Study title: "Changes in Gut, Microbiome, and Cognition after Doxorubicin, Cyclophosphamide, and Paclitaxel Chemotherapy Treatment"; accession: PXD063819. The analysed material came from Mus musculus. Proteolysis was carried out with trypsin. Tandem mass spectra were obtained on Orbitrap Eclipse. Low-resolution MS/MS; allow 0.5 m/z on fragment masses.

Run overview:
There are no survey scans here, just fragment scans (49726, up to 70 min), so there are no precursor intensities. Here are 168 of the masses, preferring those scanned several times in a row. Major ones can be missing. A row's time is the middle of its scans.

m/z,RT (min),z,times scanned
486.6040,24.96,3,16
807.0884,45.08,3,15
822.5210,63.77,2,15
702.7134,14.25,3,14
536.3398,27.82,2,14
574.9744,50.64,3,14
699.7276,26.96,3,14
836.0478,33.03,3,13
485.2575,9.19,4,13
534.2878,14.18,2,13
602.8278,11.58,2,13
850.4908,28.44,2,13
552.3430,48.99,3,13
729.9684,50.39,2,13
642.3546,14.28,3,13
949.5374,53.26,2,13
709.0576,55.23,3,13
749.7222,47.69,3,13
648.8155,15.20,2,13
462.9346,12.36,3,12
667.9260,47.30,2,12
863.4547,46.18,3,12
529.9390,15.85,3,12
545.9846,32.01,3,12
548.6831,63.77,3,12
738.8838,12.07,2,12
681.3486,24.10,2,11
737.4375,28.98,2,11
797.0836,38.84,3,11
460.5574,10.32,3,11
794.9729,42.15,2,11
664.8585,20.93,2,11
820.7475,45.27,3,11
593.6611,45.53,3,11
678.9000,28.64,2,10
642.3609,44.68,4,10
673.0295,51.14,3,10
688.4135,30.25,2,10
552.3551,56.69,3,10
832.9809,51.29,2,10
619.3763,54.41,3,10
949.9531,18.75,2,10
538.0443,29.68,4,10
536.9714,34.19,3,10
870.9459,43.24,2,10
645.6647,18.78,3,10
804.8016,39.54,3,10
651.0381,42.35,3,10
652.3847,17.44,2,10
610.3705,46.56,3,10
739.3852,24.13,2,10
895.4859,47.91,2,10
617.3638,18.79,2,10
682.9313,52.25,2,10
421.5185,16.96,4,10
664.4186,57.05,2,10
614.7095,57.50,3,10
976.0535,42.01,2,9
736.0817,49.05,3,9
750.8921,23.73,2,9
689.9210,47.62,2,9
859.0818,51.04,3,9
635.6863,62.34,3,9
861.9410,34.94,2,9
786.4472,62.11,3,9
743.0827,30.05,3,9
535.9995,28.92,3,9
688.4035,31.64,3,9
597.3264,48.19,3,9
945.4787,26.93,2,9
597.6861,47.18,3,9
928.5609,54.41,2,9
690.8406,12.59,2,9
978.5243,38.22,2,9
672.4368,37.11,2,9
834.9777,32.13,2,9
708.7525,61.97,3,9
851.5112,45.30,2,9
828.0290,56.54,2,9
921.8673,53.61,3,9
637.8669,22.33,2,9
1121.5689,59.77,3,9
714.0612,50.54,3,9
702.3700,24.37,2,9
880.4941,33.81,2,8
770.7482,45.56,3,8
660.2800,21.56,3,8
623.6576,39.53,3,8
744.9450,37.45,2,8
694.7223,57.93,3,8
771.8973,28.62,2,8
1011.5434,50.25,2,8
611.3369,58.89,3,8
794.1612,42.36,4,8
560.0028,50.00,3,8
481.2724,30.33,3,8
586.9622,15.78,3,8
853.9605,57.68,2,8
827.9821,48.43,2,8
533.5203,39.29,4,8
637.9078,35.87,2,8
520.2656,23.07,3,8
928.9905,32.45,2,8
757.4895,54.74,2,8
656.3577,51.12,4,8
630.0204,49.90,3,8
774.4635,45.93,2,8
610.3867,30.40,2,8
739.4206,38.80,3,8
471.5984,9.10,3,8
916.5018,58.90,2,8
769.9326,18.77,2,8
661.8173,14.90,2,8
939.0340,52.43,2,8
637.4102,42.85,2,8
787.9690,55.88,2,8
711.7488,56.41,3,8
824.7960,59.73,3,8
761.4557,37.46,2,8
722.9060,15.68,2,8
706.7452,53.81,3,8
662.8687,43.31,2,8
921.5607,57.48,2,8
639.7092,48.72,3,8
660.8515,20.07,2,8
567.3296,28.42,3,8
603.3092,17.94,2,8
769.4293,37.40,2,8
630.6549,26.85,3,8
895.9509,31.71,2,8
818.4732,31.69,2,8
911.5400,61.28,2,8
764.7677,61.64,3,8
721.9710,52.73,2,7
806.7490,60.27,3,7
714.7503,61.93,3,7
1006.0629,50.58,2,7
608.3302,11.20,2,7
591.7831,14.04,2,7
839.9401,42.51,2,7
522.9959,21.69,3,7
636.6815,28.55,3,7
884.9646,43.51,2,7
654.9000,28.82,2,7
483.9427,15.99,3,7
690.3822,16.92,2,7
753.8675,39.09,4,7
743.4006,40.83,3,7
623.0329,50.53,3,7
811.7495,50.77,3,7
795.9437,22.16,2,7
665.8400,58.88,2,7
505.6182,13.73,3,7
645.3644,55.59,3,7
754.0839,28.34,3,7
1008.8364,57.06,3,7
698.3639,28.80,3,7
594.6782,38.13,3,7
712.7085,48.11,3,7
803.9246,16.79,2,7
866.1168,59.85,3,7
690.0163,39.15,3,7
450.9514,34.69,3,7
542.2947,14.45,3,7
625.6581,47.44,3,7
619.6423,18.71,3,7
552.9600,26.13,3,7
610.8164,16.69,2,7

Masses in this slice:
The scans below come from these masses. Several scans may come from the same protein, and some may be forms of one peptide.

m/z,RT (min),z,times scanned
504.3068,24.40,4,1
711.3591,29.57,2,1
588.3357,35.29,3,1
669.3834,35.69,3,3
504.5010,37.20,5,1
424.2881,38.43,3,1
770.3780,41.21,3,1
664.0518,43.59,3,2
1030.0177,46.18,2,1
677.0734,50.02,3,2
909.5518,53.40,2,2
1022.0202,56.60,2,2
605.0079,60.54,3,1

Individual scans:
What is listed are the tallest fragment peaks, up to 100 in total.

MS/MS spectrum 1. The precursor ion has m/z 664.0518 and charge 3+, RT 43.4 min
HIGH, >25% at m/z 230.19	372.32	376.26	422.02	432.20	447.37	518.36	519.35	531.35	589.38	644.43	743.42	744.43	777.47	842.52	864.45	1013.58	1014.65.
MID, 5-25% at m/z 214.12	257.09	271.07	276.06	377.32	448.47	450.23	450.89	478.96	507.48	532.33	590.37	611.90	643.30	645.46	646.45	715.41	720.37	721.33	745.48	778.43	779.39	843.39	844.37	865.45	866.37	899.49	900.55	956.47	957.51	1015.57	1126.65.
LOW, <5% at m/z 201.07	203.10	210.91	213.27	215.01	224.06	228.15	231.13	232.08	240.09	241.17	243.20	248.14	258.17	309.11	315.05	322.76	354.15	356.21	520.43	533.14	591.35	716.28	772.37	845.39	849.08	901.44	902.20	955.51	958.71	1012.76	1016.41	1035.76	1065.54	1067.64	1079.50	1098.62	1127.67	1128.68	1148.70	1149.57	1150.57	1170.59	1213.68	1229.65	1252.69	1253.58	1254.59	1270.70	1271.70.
Marked peaks:
mz,ion
372.32,b5(2+)
376.26,y1
377.32,y1 13C
432.20,b2
447.37,y2
448.47,y2 13C
450.23,b7(2+)
478.96,b8(2+)
507.48,b9(2+)
518.36,y3
519.35,y3 13C
531.35,b3
532.33,b3 13C
589.38,y4
590.37,y4 13C
644.43,b4
645.46,b4 13C
715.41,a5
720.37,y5
721.33,y5 13C
743.42,b5
744.43,b5 13C
772.37,b15(2+)
777.47,y6
778.43,y6 13C
842.52,b6
843.39,b6 13C
864.45,y7
865.45,y7 13C
899.49,b7
900.55,b7 13C
956.47,b8
1013.58,b9
1014.65,b9 13C
1126.65,b10
1127.67,b10 13C
1148.70,y11
1213.68,b11
1252.69,b12-H2O
1253.58,b12-H2O 13C
1270.70,b12
Assignment: (tmt)-SDVIVVGGGISGMAAAK(tmt) 0.99

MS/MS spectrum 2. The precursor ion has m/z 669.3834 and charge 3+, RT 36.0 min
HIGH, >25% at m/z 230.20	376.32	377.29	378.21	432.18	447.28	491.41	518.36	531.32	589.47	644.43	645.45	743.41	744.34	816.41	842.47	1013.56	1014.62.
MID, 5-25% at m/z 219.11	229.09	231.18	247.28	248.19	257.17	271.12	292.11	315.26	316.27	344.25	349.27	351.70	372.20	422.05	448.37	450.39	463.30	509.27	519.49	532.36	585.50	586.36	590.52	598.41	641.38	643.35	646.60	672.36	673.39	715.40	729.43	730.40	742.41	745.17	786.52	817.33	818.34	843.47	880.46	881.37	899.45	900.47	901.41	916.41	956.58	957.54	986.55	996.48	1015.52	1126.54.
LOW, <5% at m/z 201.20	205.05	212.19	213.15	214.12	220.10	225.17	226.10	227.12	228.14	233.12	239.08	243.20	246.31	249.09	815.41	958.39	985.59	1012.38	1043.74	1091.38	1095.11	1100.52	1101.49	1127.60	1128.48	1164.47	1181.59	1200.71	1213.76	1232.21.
Against scan 1, the neutral mass is about 15.99 Da heavier. Recurring here: scan 1's b7(2+), b8, b9, b11, y1, y2, y3 and y4. Moved by the same mass: that scan's y7 to 880.46.
Marked peaks:
mz,ion
376.32,y1
432.18,b2
447.28,y2
448.37,y2 13C
450.39,b7(2+)
518.36,y3
519.49,y3 13C
531.32,b3
532.36,b3 13C
589.47,y4
590.52,y4 13C
598.41,b11-H2O(2+)
644.43,b4
645.45,b4 13C
715.40,a5
729.43,y14-H2O(2+)
743.41,b5
744.34,b5 13C
816.41,b16(2+)
842.47,b6
880.46,y7
881.37,y7 13C
899.45,b7
900.47,b7 13C
956.58,b8
1013.56,b9
1014.62,b9 13C
1213.76,b11
Assignment: (tmt)-SDVIVVGGGISGM(ox)AAAK(tmt) 0.99

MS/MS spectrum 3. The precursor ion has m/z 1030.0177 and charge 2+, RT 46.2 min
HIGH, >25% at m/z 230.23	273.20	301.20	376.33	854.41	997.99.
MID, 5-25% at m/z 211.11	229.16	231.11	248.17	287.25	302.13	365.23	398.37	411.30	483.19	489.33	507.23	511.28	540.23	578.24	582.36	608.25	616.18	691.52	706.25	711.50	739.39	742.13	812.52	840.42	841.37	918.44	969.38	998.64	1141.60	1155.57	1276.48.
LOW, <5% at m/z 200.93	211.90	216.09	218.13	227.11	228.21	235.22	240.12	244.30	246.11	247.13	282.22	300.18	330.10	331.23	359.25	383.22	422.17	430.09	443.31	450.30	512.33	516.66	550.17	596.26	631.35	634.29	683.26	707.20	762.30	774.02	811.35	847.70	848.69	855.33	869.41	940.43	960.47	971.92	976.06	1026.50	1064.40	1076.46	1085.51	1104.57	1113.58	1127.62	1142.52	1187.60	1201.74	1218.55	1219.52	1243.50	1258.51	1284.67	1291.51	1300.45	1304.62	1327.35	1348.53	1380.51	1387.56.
Marked peaks:
mz,ion
273.20,a1
301.20,b1
359.25,y1-NH3
376.33,y1
398.37,b2
483.19,a3
489.33,y2-H2O
507.23,y2
511.28,b3
512.33,b3 13C
582.36,b4
608.25,y3
711.50,b5
840.42,b6
841.37,b6 13C
918.44,y5
1026.50,b7
1113.58,a8
1141.60,b8
1142.52,b8 13C
1219.52,y7
1304.62,b9
Assignment: (tmt)-APLAEEWDYM(ox)TMK(tmt) 0.99

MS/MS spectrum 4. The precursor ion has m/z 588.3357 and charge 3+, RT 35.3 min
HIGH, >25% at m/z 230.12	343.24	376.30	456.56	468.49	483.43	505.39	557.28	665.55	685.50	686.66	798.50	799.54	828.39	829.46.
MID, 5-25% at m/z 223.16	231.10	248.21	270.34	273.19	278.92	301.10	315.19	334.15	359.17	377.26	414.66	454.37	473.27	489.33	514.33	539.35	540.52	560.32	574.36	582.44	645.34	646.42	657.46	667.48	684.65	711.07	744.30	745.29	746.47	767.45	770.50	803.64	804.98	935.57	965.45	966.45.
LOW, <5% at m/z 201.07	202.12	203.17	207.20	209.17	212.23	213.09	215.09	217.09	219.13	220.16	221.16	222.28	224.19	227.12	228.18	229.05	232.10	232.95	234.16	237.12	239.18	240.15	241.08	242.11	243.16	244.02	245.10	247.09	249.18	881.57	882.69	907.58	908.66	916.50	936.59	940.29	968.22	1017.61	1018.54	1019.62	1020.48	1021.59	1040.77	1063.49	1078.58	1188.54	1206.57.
Marked peaks:
mz,ion
315.19,a1
343.24,b1
359.17,y1-NH3
376.30,y1
377.26,y1 13C
414.66,y4(2+)
468.49,b6(2+)
483.43,y5(2+)
505.39,y2
539.35,b3-H2O
557.28,b3
582.44,precursor-H2O(3+)
645.34,y8-H2O(2+)
657.46,a4
665.55,y3
667.48,b4-H2O
685.50,b4
686.66,b4 13C
711.07,y9(2+)
798.50,b5
799.54,b5 13C
828.39,y4
829.46,y4 13C
935.57,b6
936.59,b6 13C
965.45,y5
966.45,y5 13C
1078.58,y6
Assignment: (tmt)-LLTQLHYC(cam)EK(tmt) 0.99

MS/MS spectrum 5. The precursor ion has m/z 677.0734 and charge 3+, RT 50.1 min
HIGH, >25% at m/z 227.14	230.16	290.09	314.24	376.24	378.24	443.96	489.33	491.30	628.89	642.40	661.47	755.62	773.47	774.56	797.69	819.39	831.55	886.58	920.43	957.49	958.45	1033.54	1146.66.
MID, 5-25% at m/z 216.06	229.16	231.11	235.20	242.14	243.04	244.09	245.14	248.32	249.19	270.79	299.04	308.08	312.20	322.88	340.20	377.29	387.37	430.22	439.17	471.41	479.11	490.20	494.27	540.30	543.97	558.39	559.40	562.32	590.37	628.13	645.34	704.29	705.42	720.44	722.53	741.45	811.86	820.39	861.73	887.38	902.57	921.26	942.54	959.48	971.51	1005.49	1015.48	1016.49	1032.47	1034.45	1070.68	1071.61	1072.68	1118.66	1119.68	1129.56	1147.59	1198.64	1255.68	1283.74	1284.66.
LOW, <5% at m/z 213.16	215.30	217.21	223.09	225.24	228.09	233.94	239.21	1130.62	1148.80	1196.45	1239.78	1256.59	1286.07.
Marked peaks:
mz,ion
376.24,y1
430.22,b2
443.96,b6(2+)
471.41,y2-H2O or y7-H2O(2+)
489.33,y2
490.20,y2 13C
558.39,b3
645.34,b4
661.47,y4
773.47,b5
774.56,y5
831.55,y6
886.58,b6
942.54,y7-NH3
957.49,b7
958.45,b7 13C
1070.68,b8
1071.61,b8 13C
1198.64,b9
1239.78,y10-NH3
1255.68,b10
1256.59,b10 13C
Assignment: (tmt)-LSQSQLALQGLGDLK(tmt) 0.99

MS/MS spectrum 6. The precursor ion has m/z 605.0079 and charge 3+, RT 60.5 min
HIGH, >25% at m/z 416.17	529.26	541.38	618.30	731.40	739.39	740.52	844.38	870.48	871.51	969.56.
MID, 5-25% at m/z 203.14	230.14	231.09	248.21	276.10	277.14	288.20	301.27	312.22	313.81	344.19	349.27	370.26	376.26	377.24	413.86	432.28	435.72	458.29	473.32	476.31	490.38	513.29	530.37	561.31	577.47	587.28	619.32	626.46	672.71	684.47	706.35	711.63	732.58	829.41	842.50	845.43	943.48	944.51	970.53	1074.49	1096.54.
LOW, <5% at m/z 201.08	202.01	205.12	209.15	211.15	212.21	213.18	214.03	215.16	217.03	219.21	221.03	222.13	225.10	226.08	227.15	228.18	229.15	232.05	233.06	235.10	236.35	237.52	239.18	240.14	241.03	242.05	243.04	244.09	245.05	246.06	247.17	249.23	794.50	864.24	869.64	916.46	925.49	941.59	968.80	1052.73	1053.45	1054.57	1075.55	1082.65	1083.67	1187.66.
Marked peaks:
mz,ion
301.27,b1
313.81,b4(2+)
370.26,b5(2+)
416.17,b2
432.28,y3
435.72,b6(2+)
476.31,b7-H2O(2+)
529.26,b3
530.37,b3 13C
561.31,y4
618.30,y5
619.32,y5 13C
626.46,b4
731.40,y6
732.58,y6 13C
739.39,b5
740.52,b5 13C
842.50,a6
844.38,y7
845.43,y7 13C
870.48,b6
871.51,b6 13C
925.49,y8-H2O
943.48,y8
944.51,y8 13C
969.56,b7
970.53,b7 13C
1074.49,y9
1075.55,y9 13C
1082.65,b8
1083.67,b8 13C
1187.66,y10
Assignment: (tmt)-ADIPLMVIIGEQER 0.99

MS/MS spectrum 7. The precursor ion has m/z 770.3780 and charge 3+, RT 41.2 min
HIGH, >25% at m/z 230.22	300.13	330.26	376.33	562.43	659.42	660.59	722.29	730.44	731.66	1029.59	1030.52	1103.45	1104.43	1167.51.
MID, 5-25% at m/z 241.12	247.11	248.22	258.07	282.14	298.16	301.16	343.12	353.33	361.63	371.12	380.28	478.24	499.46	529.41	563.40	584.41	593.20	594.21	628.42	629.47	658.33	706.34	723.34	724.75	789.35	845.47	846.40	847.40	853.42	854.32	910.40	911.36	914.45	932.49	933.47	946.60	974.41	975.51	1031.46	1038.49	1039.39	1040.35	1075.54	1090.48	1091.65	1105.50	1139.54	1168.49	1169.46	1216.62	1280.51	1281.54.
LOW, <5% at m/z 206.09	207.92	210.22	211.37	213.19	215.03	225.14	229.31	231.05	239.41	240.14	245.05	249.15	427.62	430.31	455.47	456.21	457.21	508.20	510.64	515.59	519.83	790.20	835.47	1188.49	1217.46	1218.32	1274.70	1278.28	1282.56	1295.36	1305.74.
Marked peaks:
mz,ion
330.26,y3(2+)
376.33,y1
478.24,b2
562.43,y2
563.40,y2 13C
584.41,b8(2+)
593.20,b3
659.42,y3
660.59,y3 13C
722.29,b4
723.34,b4 13C
730.44,y4
835.47,b5-H2O
845.47,y5
853.42,b5
854.32,b5 13C
910.40,b6
911.36,b6 13C
932.49,y6
933.47,y6 13C
1029.59,y7
1030.52,y7 13C
1038.49,b7
1039.39,b7 13C
1167.51,b8
1168.49,b8 13C
1280.51,b9
1281.54,b9 13C
Assignment: (tmt)-TM(ox)DEMGQEIPSDAPWK(tmt) 0.99

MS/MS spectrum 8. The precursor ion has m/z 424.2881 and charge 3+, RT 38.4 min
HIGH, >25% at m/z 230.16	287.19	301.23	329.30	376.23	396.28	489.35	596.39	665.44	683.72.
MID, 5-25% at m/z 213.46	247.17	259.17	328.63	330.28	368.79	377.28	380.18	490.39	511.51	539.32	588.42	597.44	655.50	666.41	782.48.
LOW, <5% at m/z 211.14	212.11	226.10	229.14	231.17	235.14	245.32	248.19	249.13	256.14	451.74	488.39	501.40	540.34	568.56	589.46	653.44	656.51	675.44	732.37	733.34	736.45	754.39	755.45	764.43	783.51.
Marked peaks:
mz,ion
245.32,y2(2+)
301.23,a1
329.30,b1
376.23,y1
377.28,y1 13C
489.35,y2
490.39,y2 13C
539.32,b3
540.34,b3 13C
588.42,y3
589.46,y3 13C
596.39,b4
597.44,b4 13C
665.44,b5-H2O
666.41,b5-H2O 13C
675.44,y4
782.48,b6
783.51,b6 13C
Assignment: (tmt)-VPLGSVIK(tmt) 0.99

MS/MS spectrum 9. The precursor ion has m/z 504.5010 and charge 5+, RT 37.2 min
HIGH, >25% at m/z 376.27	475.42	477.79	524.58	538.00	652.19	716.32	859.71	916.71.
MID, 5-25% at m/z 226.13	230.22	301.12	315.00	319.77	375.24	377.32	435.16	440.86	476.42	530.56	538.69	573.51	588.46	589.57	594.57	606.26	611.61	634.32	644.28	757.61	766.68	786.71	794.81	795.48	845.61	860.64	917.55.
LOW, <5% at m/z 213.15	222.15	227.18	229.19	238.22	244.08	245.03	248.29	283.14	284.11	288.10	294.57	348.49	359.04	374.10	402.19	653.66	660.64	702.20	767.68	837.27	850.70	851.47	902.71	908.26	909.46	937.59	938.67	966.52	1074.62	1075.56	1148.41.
Marked peaks:
mz,ion
238.22,y2(2+)
376.27,y1
377.32,y1 13C
435.16,b9(3+)
475.42,y2
476.42,y2 13C
477.79,b10(3+)
530.56,b12(3+)
538.00,b7(2+)
573.51,b13(3+)
588.46,y3
589.57,y3 13C
594.57,b8(2+)
611.61,b14(3+)
652.19,b9(2+)
716.32,b10(2+)
757.61,b11-H2O(2+)
766.68,b11(2+)
794.81,b12(2+)
859.71,b13(2+)
916.71,b14(2+)
937.59,b6
Assignment: (tmt)-LERPVIHIDQTGENVIVK(tmt) 0.99

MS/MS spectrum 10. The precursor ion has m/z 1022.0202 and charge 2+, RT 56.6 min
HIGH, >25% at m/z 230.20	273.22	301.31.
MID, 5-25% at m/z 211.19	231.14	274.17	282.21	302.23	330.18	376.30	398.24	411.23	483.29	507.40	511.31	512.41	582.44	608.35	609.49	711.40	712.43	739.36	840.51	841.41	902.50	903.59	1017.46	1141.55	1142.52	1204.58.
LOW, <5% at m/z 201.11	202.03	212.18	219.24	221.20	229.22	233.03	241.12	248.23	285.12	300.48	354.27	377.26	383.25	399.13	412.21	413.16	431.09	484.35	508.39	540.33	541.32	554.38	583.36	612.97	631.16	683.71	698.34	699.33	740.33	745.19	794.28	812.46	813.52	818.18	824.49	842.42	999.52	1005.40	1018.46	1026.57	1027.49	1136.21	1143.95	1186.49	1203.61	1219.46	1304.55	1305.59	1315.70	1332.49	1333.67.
Against scan 3, this peptide measures about 15.99 Da lighter. The peaks in common include scan 3's b4, b5, b6, b7, b8, y1, y2 and y3. Shifted by that mass: that scan's y5 to 902.50, y7 to 1203.61.
Marked peaks:
mz,ion
273.22,a1
301.31,b1
376.30,y1
377.26,y1 13C
398.24,b2
483.29,a3
507.40,y2
508.39,y2 13C
511.31,b3
554.38,a4
582.44,b4
583.36,b4 13C
608.35,y3
711.40,b5
739.36,y4
740.33,y4 13C
812.46,a6
840.51,b6
902.50,y5
903.59,y5 13C
999.52,y6-H2O
1017.46,y6
1026.57,b7
1141.55,b8
1203.61,y7
Assignment: (tmt)-APLAEEWDYMTMK(tmt) 0.99

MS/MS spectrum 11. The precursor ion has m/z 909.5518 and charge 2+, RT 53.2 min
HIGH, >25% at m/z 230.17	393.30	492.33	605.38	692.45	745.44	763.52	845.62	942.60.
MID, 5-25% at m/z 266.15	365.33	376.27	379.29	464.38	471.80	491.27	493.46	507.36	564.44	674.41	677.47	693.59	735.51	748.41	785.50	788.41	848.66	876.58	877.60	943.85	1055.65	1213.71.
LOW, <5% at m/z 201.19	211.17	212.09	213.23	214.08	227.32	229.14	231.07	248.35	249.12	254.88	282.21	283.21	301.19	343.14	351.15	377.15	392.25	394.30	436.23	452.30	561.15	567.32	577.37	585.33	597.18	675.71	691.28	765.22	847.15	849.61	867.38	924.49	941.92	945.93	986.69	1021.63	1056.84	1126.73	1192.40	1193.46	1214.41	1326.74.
Marked peaks:
mz,ion
365.33,a1
376.27,y1
377.15,y1 13C
393.30,b1
394.30,b1 13C
464.38,a2
471.80,y7(2+)
492.33,b2
493.46,b2 13C
507.36,y2
564.44,y3
577.37,a3
605.38,b3
674.41,b4-H2O
677.47,y4
692.45,b4
693.59,b4 13C
735.51,a5
745.44,b5-H2O
748.41,y5
763.52,b5
845.62,y6
848.66,a6
876.58,b6
877.60,b6 13C
942.60,y7
1055.65,y8
1056.84,y8 13C
1126.73,y9
1213.71,y10
1326.74,y11
Assignment: (tmt)-YVISAIPPALGMK(tmt) 0.99

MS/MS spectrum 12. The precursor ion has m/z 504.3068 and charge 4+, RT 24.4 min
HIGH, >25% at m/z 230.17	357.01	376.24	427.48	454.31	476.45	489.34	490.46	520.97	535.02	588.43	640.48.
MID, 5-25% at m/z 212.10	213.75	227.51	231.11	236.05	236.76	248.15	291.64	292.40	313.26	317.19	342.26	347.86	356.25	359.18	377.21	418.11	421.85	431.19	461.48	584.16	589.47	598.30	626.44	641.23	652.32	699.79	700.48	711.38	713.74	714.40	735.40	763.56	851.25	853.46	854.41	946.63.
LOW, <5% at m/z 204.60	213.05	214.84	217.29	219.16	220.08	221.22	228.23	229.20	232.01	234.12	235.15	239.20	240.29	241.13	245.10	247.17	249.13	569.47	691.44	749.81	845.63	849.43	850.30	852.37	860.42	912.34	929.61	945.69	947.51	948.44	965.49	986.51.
Marked peaks:
mz,ion
227.51,b2(2+)
291.64,b3(2+)
317.19,b1
356.25,b4(2+)
357.01,b5(3+)
376.24,y1
377.21,y1 13C
427.48,b7(3+)
454.31,b2
476.45,b8(3+)
489.34,y2
490.46,y2 13C
535.02,b5(2+)
588.43,y3
589.47,y3 13C
640.48,b7(2+)
711.38,b4
713.74,b8(2+)
735.40,y4
763.56,b9(2+)
946.63,y6
947.51,y6 13C
Assignment: (tmt)-SHQEK(tmt)PNFVIK(tmt) 0.99

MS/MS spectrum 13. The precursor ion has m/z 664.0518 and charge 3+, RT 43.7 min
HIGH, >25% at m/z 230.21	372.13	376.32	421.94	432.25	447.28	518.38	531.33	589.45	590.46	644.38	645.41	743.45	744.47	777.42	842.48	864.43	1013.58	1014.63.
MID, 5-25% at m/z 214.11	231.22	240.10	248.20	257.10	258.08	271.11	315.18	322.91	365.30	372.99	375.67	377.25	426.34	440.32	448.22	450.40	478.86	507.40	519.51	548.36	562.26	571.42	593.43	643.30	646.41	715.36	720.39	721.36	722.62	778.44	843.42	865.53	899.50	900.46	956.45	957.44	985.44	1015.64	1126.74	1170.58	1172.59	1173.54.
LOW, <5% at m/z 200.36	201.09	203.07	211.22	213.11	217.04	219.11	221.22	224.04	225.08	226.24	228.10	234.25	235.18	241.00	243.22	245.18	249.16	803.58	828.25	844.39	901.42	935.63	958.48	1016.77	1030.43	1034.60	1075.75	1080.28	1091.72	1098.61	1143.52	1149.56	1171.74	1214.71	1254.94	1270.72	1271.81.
The same precursor as scan 1 and at about the same time. Shared peaks include that scan's b12, y1, y2, y3, y4, y5, y6 and y7.
Marked peaks:
mz,ion
376.32,y1
377.25,y1 13C
421.94,b6(2+)
432.25,b2
447.28,y2
448.22,y2 13C
450.40,b7(2+)
478.86,b8(2+)
507.40,b9(2+)
518.38,y3
519.51,y3 13C
531.33,b3
571.42,y4-H2O
589.45,y4
644.38,b4
645.41,b4 13C
720.39,y5
743.45,b5
744.47,b5 13C
777.42,y6
778.44,y6 13C
842.48,b6
843.42,b6 13C
864.43,y7
865.53,y7 13C
899.50,b7
956.45,b8
957.44,b8 13C
1013.58,b9
1014.63,b9 13C
1034.60,y9
1091.72,y10
1126.74,b10
1270.72,b12
Assignment: (tmt)-SDVIVVGGGISGMAAAK(tmt) 0.99

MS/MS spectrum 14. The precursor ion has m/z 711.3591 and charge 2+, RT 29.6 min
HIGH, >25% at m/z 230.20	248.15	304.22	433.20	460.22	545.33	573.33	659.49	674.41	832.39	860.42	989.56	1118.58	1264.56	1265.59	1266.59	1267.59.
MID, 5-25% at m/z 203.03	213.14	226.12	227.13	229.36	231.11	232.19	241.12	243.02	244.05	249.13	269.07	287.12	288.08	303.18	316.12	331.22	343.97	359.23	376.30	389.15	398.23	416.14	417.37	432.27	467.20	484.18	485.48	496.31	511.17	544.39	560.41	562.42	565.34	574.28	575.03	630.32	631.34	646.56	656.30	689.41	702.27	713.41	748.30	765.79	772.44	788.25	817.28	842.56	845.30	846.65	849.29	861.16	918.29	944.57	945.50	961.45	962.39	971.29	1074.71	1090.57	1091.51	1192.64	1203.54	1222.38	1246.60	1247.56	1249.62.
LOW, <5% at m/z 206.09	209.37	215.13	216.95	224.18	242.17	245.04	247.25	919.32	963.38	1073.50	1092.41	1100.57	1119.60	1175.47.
Marked peaks:
mz,ion
287.12,y2-NH3
303.18,a1
304.22,y2
331.22,b1
416.14,y3-NH3 or y6-H2O(2+)
432.27,a2
433.20,y3
460.22,b2
545.33,a3
573.33,b3
574.28,b3 13C
656.30,b4-H2O
674.41,b4
702.27,precursor-H2O(2+)
748.30,y5
832.39,y6-NH3
849.29,y6
860.42,b5
944.57,y7-H2O
945.50,y7-NH3
962.39,y7
963.38,y7 13C
989.56,b6
1073.50,y8-H2O
1090.57,a7
1091.51,y8
1092.41,y8 13C
1100.57,b7-H2O
1118.58,b7
1119.60,b7 13C
1247.56,b8
Assignment: (tmt)-TELTWEEER 0.99

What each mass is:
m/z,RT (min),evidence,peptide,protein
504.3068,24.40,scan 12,(tmt)-SHQEK(tmt)PNFVIK(tmt),Hars2
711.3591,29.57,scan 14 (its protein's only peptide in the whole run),(tmt)-TELTWEEER,Mrps27 (rests on one peptide)
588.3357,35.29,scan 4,(tmt)-LLTQLHYC(cam)EK(tmt),Hars2
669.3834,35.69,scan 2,(tmt)-SDVIVVGGGISGM(ox)AAAK(tmt),Maob
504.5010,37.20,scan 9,(tmt)-LERPVIHIDQTGENVIVK(tmt),Maob
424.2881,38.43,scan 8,(tmt)-VPLGSVIK(tmt),Maob
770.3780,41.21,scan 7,(tmt)-TM(ox)DEMGQEIPSDAPWK(tmt),Maob
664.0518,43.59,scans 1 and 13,(tmt)-SDVIVVGGGISGMAAAK(tmt),Maob
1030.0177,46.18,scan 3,(tmt)-APLAEEWDYM(ox)TMK(tmt),Maob
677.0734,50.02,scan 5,(tmt)-LSQSQLALQGLGDLK(tmt),Hars2
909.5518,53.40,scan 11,(tmt)-YVISAIPPALGMK(tmt),Maob
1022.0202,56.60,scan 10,(tmt)-APLAEEWDYMTMK(tmt),Maob
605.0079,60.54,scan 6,(tmt)-ADIPLMVIIGEQER,Hars2

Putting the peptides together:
- Scans 1, 2, 3, 7, 8, 9, 10, 11 and 13: 6 peptides of Amine oxidase [flavin-containing] B (Maob, Q8BW75). These scans cover residues 5-21, 121-149, 231-248, 259-271 and 289-296 of its 520 residues.
- Scans 4, 5, 6 and 12: 4 peptides of Histidine--tRNA ligase, mitochondrial (Hars2, Q99KK9). These scans cover residues 47-57, 289-303 and 448-471 of its 505 residues.